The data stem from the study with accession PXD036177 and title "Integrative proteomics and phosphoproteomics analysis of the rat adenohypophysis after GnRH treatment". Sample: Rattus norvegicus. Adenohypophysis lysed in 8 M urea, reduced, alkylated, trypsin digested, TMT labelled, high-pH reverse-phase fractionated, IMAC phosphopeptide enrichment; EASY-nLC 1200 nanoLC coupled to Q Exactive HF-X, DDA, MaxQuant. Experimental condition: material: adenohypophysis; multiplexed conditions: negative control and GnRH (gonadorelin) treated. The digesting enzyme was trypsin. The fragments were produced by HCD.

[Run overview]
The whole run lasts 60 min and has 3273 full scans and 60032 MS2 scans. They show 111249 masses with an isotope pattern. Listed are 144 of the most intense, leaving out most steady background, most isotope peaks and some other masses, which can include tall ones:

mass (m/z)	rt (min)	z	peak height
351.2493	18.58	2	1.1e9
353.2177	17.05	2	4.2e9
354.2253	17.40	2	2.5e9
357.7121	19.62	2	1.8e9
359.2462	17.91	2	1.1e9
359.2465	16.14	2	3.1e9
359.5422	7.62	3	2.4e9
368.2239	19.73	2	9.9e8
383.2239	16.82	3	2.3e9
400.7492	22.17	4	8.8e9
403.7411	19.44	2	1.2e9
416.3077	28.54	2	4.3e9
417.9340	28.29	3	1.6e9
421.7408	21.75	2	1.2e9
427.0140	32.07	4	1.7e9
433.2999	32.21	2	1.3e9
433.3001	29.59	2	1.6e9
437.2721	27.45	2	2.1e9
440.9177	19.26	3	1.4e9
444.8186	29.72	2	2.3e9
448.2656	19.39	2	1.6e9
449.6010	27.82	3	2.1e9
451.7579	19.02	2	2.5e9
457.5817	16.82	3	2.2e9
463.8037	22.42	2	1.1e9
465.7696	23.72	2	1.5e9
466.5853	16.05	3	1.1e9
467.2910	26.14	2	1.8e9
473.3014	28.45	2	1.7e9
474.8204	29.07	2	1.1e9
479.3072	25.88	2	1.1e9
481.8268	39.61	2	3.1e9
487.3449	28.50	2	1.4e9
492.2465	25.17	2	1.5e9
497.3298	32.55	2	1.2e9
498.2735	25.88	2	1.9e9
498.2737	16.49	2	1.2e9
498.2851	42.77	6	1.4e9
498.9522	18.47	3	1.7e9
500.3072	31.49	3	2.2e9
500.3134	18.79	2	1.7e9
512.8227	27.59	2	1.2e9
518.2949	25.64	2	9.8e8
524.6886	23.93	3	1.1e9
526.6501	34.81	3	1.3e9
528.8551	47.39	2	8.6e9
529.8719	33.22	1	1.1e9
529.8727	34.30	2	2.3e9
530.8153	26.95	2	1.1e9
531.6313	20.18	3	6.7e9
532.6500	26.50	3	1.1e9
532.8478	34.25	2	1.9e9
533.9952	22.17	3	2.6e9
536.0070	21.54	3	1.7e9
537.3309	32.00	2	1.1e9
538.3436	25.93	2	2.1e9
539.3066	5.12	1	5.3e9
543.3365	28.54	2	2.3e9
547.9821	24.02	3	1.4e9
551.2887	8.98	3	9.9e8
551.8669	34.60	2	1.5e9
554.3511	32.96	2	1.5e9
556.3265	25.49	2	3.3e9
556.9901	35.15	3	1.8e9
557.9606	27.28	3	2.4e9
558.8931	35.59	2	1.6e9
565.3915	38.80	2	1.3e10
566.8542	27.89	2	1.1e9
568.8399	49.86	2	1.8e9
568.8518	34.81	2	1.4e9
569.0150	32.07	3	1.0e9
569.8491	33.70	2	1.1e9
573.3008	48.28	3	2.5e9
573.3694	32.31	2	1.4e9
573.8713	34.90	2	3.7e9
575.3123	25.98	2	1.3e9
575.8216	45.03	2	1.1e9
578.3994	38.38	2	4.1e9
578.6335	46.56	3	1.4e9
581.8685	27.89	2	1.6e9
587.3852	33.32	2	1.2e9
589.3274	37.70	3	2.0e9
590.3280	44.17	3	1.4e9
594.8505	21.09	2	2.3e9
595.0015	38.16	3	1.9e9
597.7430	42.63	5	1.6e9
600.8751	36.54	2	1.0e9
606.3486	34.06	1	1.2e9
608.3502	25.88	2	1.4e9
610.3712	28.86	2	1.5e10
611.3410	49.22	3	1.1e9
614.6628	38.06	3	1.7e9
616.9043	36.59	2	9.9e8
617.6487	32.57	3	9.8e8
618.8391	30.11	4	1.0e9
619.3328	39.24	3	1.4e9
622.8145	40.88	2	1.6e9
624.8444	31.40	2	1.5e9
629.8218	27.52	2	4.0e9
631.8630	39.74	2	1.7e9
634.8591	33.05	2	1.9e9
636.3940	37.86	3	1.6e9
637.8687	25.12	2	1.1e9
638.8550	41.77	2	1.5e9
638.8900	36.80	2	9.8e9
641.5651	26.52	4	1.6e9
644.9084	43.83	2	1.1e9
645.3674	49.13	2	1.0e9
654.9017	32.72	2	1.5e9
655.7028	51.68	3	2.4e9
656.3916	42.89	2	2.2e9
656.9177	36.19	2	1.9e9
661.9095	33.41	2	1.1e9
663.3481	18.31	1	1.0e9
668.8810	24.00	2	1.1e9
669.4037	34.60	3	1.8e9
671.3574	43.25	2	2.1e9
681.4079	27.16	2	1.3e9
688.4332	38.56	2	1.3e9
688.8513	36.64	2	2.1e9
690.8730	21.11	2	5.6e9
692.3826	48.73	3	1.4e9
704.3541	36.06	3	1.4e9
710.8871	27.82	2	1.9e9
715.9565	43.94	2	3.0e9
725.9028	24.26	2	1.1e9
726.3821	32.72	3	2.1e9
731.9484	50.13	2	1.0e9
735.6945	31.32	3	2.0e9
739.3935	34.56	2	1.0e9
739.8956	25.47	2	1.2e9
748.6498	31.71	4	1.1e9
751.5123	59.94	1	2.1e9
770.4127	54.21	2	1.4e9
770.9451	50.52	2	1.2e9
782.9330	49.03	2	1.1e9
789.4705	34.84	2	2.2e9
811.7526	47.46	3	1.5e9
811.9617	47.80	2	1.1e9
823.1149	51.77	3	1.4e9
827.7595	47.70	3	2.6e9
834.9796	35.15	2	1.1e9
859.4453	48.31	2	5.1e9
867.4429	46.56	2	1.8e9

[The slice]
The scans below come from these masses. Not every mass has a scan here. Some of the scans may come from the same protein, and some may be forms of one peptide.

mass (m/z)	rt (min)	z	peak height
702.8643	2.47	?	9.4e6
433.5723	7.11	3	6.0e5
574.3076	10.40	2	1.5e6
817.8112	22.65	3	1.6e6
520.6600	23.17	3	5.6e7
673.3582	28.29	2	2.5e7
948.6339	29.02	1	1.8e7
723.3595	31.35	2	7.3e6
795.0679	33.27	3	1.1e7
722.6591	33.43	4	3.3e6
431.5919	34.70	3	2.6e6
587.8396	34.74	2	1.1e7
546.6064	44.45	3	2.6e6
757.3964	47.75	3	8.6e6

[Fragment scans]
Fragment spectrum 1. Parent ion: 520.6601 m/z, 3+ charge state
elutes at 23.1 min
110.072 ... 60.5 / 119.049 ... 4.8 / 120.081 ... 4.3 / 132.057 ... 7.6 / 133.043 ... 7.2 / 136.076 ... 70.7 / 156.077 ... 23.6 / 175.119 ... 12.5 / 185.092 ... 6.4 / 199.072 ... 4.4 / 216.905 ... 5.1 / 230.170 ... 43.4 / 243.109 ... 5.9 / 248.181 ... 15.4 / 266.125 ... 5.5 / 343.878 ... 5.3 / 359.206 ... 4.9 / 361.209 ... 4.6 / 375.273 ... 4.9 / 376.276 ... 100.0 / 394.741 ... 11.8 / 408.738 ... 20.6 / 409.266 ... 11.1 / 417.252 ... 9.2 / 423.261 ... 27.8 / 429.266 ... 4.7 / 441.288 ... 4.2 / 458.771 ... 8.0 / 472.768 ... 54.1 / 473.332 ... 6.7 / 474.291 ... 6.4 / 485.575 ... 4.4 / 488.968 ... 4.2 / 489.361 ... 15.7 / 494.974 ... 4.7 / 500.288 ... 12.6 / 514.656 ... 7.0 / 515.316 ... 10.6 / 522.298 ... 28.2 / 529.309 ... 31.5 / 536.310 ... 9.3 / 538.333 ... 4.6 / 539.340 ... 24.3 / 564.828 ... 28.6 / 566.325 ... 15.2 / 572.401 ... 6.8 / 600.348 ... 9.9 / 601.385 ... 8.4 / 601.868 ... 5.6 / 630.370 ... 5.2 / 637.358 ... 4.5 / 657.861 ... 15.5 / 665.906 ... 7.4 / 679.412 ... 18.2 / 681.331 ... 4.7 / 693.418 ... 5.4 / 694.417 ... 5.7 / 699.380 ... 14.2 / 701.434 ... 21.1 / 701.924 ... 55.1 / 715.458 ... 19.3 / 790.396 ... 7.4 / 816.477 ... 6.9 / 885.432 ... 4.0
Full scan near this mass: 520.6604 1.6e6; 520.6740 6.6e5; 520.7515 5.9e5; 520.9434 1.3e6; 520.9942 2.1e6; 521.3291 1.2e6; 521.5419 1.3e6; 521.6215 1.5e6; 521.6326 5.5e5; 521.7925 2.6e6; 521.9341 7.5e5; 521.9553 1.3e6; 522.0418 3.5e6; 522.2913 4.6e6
Top candidate: [+229.1629]-EK[+229.1629]EPELK[+229.1629]
Estimated probability: 0.95
Matched peaks: 230.17 -> intact tag; 376.28 -> y1; 423.26 -> b3^2+; 489.36 -> y2; 514.66 -> p-H2O^3+; 536.31 -> b5^2+; 601.39 -> y6^2+; 715.46 -> y4

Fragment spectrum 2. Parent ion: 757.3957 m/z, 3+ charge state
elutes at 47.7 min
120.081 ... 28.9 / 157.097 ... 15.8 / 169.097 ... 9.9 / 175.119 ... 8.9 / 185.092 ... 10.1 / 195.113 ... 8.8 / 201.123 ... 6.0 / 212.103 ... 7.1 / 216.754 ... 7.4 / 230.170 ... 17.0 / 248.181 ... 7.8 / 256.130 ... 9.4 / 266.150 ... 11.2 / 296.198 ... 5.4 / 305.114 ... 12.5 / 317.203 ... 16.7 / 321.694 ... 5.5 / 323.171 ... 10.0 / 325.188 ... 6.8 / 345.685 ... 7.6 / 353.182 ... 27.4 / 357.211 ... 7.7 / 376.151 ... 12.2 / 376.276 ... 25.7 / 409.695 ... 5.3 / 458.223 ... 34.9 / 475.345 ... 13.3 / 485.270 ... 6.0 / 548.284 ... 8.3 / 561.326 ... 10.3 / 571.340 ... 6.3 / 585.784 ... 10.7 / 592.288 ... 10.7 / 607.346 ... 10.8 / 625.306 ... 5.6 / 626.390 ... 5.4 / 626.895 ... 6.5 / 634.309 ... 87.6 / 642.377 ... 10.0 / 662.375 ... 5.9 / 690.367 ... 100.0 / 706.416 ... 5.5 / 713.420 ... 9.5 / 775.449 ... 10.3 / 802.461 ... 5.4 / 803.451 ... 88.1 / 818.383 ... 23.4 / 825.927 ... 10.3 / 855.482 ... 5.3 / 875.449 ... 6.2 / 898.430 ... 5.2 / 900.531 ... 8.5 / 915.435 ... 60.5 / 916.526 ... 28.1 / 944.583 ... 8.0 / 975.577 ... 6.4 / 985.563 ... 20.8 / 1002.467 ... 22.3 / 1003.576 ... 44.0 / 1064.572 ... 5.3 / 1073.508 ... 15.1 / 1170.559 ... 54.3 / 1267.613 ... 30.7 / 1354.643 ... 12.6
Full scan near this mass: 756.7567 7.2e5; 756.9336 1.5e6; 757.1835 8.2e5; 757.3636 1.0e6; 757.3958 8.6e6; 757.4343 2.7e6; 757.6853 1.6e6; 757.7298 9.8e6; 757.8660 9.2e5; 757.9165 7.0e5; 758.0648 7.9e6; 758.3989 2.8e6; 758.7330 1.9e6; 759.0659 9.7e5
Top candidate: [+229.1629]-SPFEIISPPASPPEMTGQR
Estimated probability: 0.99
Matched peaks: 120.08 -> imm. F; 157.10 -> int SP-CO; 169.10 -> int PA; 175.12 -> y1; 185.09 -> int SP; 195.11 -> int PP; 201.12 -> int IS; 230.17 -> intact tag; 256.13 -> int PAS; 266.15 -> int PPA; 317.20 -> b1; 353.18 -> int SPPA; 409.70 -> y7^2+; 458.22 -> y8^2+; 561.33 -> b3; 585.78 -> y11^2+; 592.29 -> y5; 625.31 -> y12-H2O^2+; 634.31 -> y12^2+; 662.38 -> a4; 690.37 -> b4; 803.45 -> b5; 818.38 -> y7; 915.44 -> y8; 975.58 -> a7; 985.56 -> b7-H2O; 1002.47 -> y9; 1003.58 -> b7; 1073.51 -> y10; 1170.56 -> y11; 1267.61 -> y12; 1354.64 -> y13

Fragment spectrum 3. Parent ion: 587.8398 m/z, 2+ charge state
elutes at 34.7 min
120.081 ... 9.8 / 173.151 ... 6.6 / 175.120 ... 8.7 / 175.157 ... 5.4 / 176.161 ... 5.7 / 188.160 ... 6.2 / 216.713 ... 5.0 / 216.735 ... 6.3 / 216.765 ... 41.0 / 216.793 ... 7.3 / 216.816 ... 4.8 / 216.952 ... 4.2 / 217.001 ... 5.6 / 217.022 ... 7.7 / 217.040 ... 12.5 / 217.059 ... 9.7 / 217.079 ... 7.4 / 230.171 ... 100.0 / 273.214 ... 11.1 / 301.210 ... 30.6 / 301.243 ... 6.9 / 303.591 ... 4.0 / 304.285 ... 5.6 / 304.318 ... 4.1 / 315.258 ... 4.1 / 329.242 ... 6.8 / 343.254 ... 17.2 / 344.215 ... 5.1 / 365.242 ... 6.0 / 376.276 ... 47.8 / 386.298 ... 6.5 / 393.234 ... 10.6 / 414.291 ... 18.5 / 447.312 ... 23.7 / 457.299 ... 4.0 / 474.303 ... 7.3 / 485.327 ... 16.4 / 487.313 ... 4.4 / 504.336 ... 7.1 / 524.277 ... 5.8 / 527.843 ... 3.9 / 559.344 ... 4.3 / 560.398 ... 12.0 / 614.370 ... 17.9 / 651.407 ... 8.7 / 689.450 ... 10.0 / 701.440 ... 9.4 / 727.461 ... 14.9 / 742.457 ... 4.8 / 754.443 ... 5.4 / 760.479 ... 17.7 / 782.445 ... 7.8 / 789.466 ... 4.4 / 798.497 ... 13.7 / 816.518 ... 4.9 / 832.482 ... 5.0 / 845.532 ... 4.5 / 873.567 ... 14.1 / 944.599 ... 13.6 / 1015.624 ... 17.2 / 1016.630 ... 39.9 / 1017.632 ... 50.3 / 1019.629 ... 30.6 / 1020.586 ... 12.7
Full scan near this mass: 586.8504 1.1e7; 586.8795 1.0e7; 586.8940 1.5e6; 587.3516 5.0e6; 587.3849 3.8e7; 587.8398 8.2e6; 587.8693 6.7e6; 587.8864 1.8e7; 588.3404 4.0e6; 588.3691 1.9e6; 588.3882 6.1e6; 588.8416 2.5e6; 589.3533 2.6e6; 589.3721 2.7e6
Top candidate: not identified

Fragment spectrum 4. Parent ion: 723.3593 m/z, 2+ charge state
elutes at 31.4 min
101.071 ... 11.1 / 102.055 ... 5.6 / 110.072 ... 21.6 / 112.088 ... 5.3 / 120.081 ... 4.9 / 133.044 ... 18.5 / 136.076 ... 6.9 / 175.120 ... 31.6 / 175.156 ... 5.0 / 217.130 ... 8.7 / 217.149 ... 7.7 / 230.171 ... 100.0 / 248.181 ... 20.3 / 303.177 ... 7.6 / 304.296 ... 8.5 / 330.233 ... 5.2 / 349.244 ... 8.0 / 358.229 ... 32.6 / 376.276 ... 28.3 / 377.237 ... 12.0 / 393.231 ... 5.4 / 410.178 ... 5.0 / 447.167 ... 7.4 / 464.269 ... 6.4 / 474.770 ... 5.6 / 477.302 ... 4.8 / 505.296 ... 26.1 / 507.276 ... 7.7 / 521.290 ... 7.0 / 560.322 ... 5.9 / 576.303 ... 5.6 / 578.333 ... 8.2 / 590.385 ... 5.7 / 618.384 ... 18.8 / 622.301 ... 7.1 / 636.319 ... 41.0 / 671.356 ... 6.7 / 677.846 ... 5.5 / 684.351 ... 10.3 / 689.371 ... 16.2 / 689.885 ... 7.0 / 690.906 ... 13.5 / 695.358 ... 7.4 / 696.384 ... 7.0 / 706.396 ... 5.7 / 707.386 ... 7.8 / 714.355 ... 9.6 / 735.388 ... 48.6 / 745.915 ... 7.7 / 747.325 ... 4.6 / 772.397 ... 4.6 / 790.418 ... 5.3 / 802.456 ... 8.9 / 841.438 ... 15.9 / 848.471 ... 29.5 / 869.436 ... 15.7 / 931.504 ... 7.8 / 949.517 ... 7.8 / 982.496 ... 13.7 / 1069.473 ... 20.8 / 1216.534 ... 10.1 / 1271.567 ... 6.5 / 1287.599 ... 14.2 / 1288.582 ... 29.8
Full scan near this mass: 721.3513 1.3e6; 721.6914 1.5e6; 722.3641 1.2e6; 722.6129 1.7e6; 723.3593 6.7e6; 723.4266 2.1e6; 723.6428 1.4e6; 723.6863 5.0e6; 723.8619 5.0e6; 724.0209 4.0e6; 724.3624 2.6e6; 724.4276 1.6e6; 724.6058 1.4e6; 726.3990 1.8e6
Top candidate: [+229.1629]-FSGYGQLC[+57.0215]ER
Estimated probability: 0.99
Matched peaks: 101.07 -> imm. Q; 102.06 -> imm. E; 112.09 -> imm. R-NH3; 120.08 -> imm. F; 133.04 -> imm. C(cam); 136.08 -> imm. Y; 175.12 -> y1; 230.17 -> intact tag; 349.24 -> a1; 377.24 -> b1; 447.17 -> y3-NH3; 464.27 -> b2; 521.29 -> b3; 684.35 -> b4; 714.36 -> p-H2O^2+; 841.44 -> a6; 869.44 -> b6; 1069.47 -> y9

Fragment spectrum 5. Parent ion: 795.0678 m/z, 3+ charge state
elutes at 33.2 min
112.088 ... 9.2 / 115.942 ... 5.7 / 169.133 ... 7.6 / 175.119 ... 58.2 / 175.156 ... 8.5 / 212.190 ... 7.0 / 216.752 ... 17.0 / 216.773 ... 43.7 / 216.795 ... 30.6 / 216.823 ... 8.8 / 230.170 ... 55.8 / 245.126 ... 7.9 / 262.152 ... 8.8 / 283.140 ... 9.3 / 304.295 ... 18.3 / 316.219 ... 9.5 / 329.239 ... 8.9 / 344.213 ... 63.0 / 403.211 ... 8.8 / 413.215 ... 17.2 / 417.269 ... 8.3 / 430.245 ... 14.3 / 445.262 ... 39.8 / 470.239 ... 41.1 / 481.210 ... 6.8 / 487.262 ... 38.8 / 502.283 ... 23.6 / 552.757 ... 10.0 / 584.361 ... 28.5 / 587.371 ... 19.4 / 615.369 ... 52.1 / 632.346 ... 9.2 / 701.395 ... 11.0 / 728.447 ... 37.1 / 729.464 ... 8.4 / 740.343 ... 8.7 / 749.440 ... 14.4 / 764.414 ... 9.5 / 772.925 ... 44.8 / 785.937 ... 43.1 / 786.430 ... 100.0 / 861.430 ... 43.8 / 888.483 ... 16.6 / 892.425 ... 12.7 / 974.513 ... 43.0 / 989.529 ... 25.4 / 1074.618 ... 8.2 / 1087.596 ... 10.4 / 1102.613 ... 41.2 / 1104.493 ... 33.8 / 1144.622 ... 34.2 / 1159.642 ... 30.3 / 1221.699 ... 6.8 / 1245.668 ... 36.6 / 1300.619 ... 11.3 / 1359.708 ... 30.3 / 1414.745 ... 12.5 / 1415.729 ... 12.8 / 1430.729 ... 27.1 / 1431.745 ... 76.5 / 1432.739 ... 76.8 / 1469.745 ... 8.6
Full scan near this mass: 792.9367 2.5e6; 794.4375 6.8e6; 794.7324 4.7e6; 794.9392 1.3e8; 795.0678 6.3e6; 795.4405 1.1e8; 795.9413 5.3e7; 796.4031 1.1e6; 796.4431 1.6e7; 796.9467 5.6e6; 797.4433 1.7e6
Top candidate: [+229.1629]-VPSAPGQESPVPDTESTAPMR with an M+1 precursor
Estimated probability: 0.75
Could also be: none of these [0.25]
Matched peaks: 112.09 -> imm. R-NH3; 175.12 -> y1; 230.17 -> intact tag; 329.24 -> b1; 403.21 -> y3; 552.76 -> y10^2+; 584.36 -> b4; 892.43 -> y8; 1104.49 -> y10; 1300.62 -> y12

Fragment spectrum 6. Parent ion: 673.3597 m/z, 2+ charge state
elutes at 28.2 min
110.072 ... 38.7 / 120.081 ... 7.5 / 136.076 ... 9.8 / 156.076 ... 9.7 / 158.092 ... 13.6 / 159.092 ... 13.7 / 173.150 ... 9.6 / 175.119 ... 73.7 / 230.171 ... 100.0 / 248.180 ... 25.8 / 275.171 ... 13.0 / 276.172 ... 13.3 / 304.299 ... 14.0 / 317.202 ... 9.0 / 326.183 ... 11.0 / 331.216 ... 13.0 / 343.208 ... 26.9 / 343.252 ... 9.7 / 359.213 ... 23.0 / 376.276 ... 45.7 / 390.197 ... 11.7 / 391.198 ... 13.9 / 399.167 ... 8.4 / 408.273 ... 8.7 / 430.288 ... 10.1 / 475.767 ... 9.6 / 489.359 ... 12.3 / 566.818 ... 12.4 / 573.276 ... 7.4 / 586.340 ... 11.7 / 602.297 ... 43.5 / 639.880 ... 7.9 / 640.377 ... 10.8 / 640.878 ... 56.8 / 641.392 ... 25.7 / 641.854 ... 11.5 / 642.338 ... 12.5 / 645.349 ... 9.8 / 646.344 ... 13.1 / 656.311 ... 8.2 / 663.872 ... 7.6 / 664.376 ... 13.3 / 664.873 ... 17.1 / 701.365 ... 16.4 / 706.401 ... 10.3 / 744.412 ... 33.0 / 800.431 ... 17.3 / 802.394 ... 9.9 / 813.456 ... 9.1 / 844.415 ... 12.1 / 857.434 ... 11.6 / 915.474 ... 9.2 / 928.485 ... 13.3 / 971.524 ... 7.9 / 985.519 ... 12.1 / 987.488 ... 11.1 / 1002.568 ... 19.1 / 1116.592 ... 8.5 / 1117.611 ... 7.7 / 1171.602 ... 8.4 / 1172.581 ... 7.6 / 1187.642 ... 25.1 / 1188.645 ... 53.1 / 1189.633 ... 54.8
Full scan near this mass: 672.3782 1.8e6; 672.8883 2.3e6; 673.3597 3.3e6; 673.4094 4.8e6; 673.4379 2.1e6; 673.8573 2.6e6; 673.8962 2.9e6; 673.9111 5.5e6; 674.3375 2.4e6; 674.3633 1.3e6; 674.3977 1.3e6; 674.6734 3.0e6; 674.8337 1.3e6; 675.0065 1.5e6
Top candidate: [+229.1629]-EQDVVQGWR
Estimated probability: 0.99
Matched peaks: 158.09 -> y1-NH3; 159.09 -> imm. W; 175.12 -> y1; 230.17 -> intact tag; 331.22 -> a1; 359.21 -> b1; 602.30 -> b3; 645.35 -> y5; 701.37 -> b4; 744.41 -> y6; 800.43 -> b5; 928.49 -> b6; 985.52 -> b7; 987.49 -> y8; 1171.60 -> b8

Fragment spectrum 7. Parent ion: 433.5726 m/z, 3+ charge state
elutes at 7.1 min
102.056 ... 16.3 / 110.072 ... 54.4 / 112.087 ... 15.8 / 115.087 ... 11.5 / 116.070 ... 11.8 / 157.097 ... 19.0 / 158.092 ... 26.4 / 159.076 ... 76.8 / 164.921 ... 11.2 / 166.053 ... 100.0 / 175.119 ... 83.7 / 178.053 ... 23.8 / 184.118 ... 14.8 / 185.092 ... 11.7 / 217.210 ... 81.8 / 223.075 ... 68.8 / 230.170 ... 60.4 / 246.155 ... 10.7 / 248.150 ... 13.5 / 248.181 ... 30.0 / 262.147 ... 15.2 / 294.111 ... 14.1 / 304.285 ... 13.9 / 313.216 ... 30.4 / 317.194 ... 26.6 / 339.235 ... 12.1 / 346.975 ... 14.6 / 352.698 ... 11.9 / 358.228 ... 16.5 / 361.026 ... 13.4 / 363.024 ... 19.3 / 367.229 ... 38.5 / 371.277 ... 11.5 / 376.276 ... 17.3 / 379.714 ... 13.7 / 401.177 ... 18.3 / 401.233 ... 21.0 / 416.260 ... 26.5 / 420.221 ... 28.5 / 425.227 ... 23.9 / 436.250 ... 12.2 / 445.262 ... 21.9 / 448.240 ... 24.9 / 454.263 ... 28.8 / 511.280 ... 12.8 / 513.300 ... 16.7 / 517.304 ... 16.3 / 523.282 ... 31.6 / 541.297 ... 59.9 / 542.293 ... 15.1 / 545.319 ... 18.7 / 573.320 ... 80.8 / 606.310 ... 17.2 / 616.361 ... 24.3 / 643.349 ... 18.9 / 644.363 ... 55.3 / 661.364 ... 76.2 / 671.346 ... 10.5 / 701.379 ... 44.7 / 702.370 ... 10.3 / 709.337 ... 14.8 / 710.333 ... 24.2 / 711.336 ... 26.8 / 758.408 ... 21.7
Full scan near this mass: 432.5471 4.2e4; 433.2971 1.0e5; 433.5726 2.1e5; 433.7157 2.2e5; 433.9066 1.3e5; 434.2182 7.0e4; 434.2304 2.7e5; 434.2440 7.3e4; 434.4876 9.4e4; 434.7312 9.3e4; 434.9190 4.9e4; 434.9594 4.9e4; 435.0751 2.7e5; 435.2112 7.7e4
Top candidate: [+229.1629]-HSSPSGTVAAR
Estimated probability: 0.99
Matched peaks: 110.07 -> imm. H; 112.09 -> imm. R-NH3; 158.09 -> y1-NH3; 175.12 -> y1; 184.12 -> b1^2+; 230.17 -> intact tag; 246.16 -> y2; 262.15 -> b3-H2O^2+; 317.19 -> y3; 339.24 -> a1; 367.23 -> b1; 379.71 -> y8^2+; 416.26 -> y4; 436.25 -> b2-H2O; 454.26 -> b2; 513.30 -> a3; 517.30 -> y5; 523.28 -> b3-H2O; 541.30 -> b3; 643.35 -> y7-H2O; 661.36 -> y7; 758.41 -> y8

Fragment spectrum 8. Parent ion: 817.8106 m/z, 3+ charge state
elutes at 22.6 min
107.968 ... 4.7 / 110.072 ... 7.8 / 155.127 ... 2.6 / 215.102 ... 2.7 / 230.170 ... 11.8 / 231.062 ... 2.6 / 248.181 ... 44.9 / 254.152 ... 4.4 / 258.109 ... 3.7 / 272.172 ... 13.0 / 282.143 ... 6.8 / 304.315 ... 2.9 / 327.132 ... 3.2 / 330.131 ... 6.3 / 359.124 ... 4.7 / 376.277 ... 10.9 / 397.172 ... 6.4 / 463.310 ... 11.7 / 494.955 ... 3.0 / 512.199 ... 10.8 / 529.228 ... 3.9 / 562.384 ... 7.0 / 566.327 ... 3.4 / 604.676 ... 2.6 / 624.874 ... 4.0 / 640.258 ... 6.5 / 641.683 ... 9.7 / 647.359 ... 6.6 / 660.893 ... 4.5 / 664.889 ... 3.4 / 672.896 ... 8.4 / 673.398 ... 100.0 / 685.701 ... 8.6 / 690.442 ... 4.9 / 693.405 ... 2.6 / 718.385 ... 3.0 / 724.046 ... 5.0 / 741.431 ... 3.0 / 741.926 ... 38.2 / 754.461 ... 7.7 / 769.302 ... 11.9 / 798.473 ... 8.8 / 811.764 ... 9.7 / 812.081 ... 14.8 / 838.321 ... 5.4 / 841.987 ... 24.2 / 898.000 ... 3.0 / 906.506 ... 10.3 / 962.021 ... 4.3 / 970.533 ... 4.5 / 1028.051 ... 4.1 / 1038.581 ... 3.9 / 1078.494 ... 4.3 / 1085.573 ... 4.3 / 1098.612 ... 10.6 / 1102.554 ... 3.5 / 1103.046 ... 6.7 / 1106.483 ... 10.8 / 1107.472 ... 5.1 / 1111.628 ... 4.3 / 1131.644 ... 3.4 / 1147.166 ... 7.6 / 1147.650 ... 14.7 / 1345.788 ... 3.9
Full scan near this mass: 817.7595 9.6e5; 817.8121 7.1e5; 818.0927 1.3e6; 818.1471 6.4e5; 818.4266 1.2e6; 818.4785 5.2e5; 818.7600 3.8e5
Top candidate: [+229.1629]-TAEQK[+229.1629]DETLK[+229.1629]EDK[+229.1629]
Estimated probability: 0.60
Could also be: none of these [0.40]
Matched peaks: 230.17 -> intact tag; 376.28 -> y1; 566.33 -> b6^2+; 660.89 -> y7^2+; 1038.58 -> b12^2+; 1131.64 -> b6

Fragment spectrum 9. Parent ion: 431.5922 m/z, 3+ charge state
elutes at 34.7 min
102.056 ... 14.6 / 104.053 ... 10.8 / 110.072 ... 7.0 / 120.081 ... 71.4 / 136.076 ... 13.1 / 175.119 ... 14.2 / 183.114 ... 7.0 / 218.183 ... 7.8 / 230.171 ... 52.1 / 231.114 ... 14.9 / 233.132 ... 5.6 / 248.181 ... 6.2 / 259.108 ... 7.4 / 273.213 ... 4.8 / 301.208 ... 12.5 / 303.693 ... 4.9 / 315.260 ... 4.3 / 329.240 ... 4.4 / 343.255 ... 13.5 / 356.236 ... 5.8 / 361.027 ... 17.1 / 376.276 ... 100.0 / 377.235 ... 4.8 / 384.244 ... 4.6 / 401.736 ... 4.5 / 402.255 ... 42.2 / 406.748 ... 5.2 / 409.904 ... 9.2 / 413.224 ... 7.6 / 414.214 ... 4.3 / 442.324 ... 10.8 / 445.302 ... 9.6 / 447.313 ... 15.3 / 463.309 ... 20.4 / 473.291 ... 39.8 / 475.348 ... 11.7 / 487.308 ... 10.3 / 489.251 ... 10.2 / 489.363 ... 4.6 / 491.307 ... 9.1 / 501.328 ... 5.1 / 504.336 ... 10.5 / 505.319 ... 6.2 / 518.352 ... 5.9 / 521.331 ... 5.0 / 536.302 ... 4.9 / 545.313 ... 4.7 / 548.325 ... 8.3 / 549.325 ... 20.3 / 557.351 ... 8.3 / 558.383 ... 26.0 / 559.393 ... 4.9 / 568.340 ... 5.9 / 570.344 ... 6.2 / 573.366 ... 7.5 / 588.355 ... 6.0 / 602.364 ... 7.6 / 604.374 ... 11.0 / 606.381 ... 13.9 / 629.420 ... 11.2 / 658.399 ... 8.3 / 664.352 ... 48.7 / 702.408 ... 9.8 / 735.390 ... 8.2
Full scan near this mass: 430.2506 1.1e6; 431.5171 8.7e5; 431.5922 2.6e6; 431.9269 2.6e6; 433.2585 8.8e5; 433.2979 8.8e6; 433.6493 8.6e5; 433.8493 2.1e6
Top candidate: [+229.1629]-ATFDAIS[-18.0106]K[+229.1629]
Estimated probability: 0.45
Could also be: none of these [0.55]
Matched peaks: 120.08 -> imm. F; 183.11 -> int IS[-18.0106]; 230.17 -> intact tag; 273.21 -> a1; 301.21 -> b1; 376.28 -> y1; 384.24 -> b2-H2O; 402.26 -> b2; 445.30 -> y2; 521.33 -> a3; 549.33 -> b3; 558.38 -> y3; 629.42 -> y4; 664.35 -> b4; 735.39 -> b5

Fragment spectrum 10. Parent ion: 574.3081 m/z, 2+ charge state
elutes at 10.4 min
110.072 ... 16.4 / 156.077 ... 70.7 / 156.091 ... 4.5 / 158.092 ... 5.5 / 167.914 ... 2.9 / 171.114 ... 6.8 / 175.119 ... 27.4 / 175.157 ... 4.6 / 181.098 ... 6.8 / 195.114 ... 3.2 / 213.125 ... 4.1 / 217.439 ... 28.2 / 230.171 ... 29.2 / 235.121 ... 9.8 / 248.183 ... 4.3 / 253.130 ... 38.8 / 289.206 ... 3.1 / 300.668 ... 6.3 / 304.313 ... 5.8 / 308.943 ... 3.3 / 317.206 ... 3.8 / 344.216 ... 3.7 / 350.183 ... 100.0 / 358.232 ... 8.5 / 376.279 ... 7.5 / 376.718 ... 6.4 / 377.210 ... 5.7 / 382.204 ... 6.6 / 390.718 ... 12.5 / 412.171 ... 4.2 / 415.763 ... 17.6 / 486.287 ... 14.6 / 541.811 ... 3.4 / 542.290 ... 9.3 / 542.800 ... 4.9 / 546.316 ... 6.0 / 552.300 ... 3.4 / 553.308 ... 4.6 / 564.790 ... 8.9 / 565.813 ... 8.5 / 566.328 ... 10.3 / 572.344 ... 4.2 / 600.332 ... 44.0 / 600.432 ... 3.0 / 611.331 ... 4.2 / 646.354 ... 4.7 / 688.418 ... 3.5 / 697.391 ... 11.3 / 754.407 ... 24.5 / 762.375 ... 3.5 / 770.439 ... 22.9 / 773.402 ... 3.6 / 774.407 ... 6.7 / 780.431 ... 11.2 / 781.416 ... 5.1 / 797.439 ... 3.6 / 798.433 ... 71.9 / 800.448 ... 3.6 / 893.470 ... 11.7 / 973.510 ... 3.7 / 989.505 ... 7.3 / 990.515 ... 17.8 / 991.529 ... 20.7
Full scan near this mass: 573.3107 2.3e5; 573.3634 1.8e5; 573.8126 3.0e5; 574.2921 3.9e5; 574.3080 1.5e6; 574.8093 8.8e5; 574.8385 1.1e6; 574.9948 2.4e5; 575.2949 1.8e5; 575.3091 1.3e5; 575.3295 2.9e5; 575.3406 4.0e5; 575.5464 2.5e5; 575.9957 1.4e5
Top candidate: [+229.1629]-QQNPTPPH
Estimated probability: 0.90
Matched peaks: 110.07 -> imm. H; 156.08 -> y1; 195.11 -> int PP; 230.17 -> intact tag; 235.12 -> y2-H2O; 253.13 -> y2; 350.18 -> y3; 358.23 -> b1; 486.29 -> b2; 600.33 -> b3; 697.39 -> b4; 770.44 -> a5; 798.43 -> b5

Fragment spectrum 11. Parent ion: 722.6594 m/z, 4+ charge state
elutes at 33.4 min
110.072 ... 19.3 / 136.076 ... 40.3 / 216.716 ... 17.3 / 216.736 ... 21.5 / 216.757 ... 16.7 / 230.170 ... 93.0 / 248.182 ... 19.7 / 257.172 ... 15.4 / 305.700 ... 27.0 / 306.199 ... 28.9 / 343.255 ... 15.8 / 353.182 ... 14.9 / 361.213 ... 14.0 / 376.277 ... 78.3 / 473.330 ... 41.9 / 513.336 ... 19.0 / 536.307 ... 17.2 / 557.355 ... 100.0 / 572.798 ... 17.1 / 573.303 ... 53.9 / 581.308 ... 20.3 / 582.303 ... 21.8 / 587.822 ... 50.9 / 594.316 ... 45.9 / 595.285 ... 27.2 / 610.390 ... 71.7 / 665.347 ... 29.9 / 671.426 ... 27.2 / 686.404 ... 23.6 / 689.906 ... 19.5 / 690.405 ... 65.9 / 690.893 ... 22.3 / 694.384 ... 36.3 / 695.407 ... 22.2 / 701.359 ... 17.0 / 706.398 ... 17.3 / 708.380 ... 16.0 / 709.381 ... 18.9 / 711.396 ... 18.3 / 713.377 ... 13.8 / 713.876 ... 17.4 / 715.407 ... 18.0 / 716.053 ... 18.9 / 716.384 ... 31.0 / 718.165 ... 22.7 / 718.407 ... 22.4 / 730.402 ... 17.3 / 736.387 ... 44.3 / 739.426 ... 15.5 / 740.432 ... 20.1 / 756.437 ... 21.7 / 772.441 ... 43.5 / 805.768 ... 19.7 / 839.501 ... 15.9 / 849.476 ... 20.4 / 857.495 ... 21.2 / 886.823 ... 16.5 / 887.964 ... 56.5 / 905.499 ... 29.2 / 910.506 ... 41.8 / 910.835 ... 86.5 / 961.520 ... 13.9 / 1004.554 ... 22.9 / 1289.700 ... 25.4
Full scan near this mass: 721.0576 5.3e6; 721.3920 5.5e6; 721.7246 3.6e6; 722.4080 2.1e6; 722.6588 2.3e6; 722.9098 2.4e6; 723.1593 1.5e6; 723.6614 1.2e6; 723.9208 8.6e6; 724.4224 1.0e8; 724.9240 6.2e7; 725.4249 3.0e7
Top candidate: [+229.1629]-DLDEK[+229.1629]DTAAELDK[+229.1629]GPEPK[+229.1629]
Estimated probability: 0.90
Matched peaks: 230.17 -> intact tag; 376.28 -> y1; 473.33 -> y2; 557.36 -> y6^2+; 573.30 -> b3; 587.82 -> b6^2+; 665.35 -> b8-NH3^2+; 709.38 -> b9^2+; 711.40 -> b13^3+; 718.41 -> p-NH3^4+; 730.40 -> b14^3+; 739.43 -> y5-NH3; 772.44 -> y15^3+; 805.77 -> b16^3+; 857.50 -> y12^2+; 887.96 -> b12^2+

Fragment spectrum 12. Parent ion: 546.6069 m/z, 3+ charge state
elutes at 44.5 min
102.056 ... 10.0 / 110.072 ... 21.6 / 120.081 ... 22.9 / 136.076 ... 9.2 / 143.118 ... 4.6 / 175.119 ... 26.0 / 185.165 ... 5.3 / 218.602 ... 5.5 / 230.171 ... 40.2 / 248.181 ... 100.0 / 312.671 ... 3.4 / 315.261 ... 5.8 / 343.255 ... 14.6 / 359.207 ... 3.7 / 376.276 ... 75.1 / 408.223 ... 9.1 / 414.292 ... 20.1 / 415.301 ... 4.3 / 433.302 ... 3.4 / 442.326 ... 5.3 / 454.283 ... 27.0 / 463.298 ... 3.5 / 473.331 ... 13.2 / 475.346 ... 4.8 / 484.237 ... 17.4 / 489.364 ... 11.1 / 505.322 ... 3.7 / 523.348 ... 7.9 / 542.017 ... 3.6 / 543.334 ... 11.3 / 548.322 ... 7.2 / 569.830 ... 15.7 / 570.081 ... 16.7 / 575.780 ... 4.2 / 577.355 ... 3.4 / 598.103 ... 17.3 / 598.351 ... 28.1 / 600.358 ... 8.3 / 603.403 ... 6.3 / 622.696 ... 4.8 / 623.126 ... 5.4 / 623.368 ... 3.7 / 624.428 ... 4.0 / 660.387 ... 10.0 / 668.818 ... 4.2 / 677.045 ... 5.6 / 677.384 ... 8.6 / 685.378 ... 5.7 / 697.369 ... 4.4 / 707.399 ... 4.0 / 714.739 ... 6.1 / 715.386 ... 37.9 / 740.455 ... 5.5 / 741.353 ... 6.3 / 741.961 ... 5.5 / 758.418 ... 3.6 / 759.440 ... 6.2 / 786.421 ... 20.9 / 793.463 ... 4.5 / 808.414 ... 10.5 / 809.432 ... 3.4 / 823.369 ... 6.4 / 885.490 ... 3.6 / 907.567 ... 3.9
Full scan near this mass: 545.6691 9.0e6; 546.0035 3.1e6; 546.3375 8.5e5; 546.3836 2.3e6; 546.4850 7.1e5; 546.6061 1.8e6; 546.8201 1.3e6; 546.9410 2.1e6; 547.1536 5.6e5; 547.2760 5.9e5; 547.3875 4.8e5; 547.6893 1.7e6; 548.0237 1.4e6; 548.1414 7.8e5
Top candidate: no confident match

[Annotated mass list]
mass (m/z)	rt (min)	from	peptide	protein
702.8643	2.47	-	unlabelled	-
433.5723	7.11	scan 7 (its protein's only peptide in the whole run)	[+229.1629]-HSSPSGTVAAR	Apc (rests on one peptide)
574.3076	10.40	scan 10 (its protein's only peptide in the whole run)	[+229.1629]-QQNPTPPH	Leng1 (rests on one peptide)
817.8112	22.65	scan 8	[+229.1629]-TAEQK[+229.1629]DETLK[+229.1629]EDK[+229.1629] (uncertain)	Map1a, if the peptide is right
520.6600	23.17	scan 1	[+229.1629]-EK[+229.1629]EPELK[+229.1629]	Map1a
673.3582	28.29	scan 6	[+229.1629]-EQDVVQGWR	Map1a
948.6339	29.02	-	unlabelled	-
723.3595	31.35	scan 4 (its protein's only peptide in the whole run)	[+229.1629]-FSGYGQLC[+57.0215]ER	Rmnd5a (rests on one peptide)
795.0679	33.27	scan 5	[+229.1629]-VPSAPGQESPVPDTESTAPMR with an M+1 precursor (uncertain)	Map1a, if the peptide is right
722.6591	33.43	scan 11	[+229.1629]-DLDEK[+229.1629]DTAAELDK[+229.1629]GPEPK[+229.1629]	Map1a
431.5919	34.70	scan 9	[+229.1629]-ATFDAIS[-18.0106]K[+229.1629] (only a guess)	Rps2, if the peptide is right
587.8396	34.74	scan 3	unlabelled	-
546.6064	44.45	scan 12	unlabelled	-
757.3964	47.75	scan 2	[+229.1629]-SPFEIISPPASPPEMTGQR	Map1a

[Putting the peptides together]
- Scans 1, 2, 6 and 11: 4 peptides of Microtubule-associated protein 1A (Map1a, P34926). These scans cover residues 1325-1331, 1382-1399, 1611-1619 and 1757-1775 of its 2774 residues. Scans 5 and 8 may belong here too.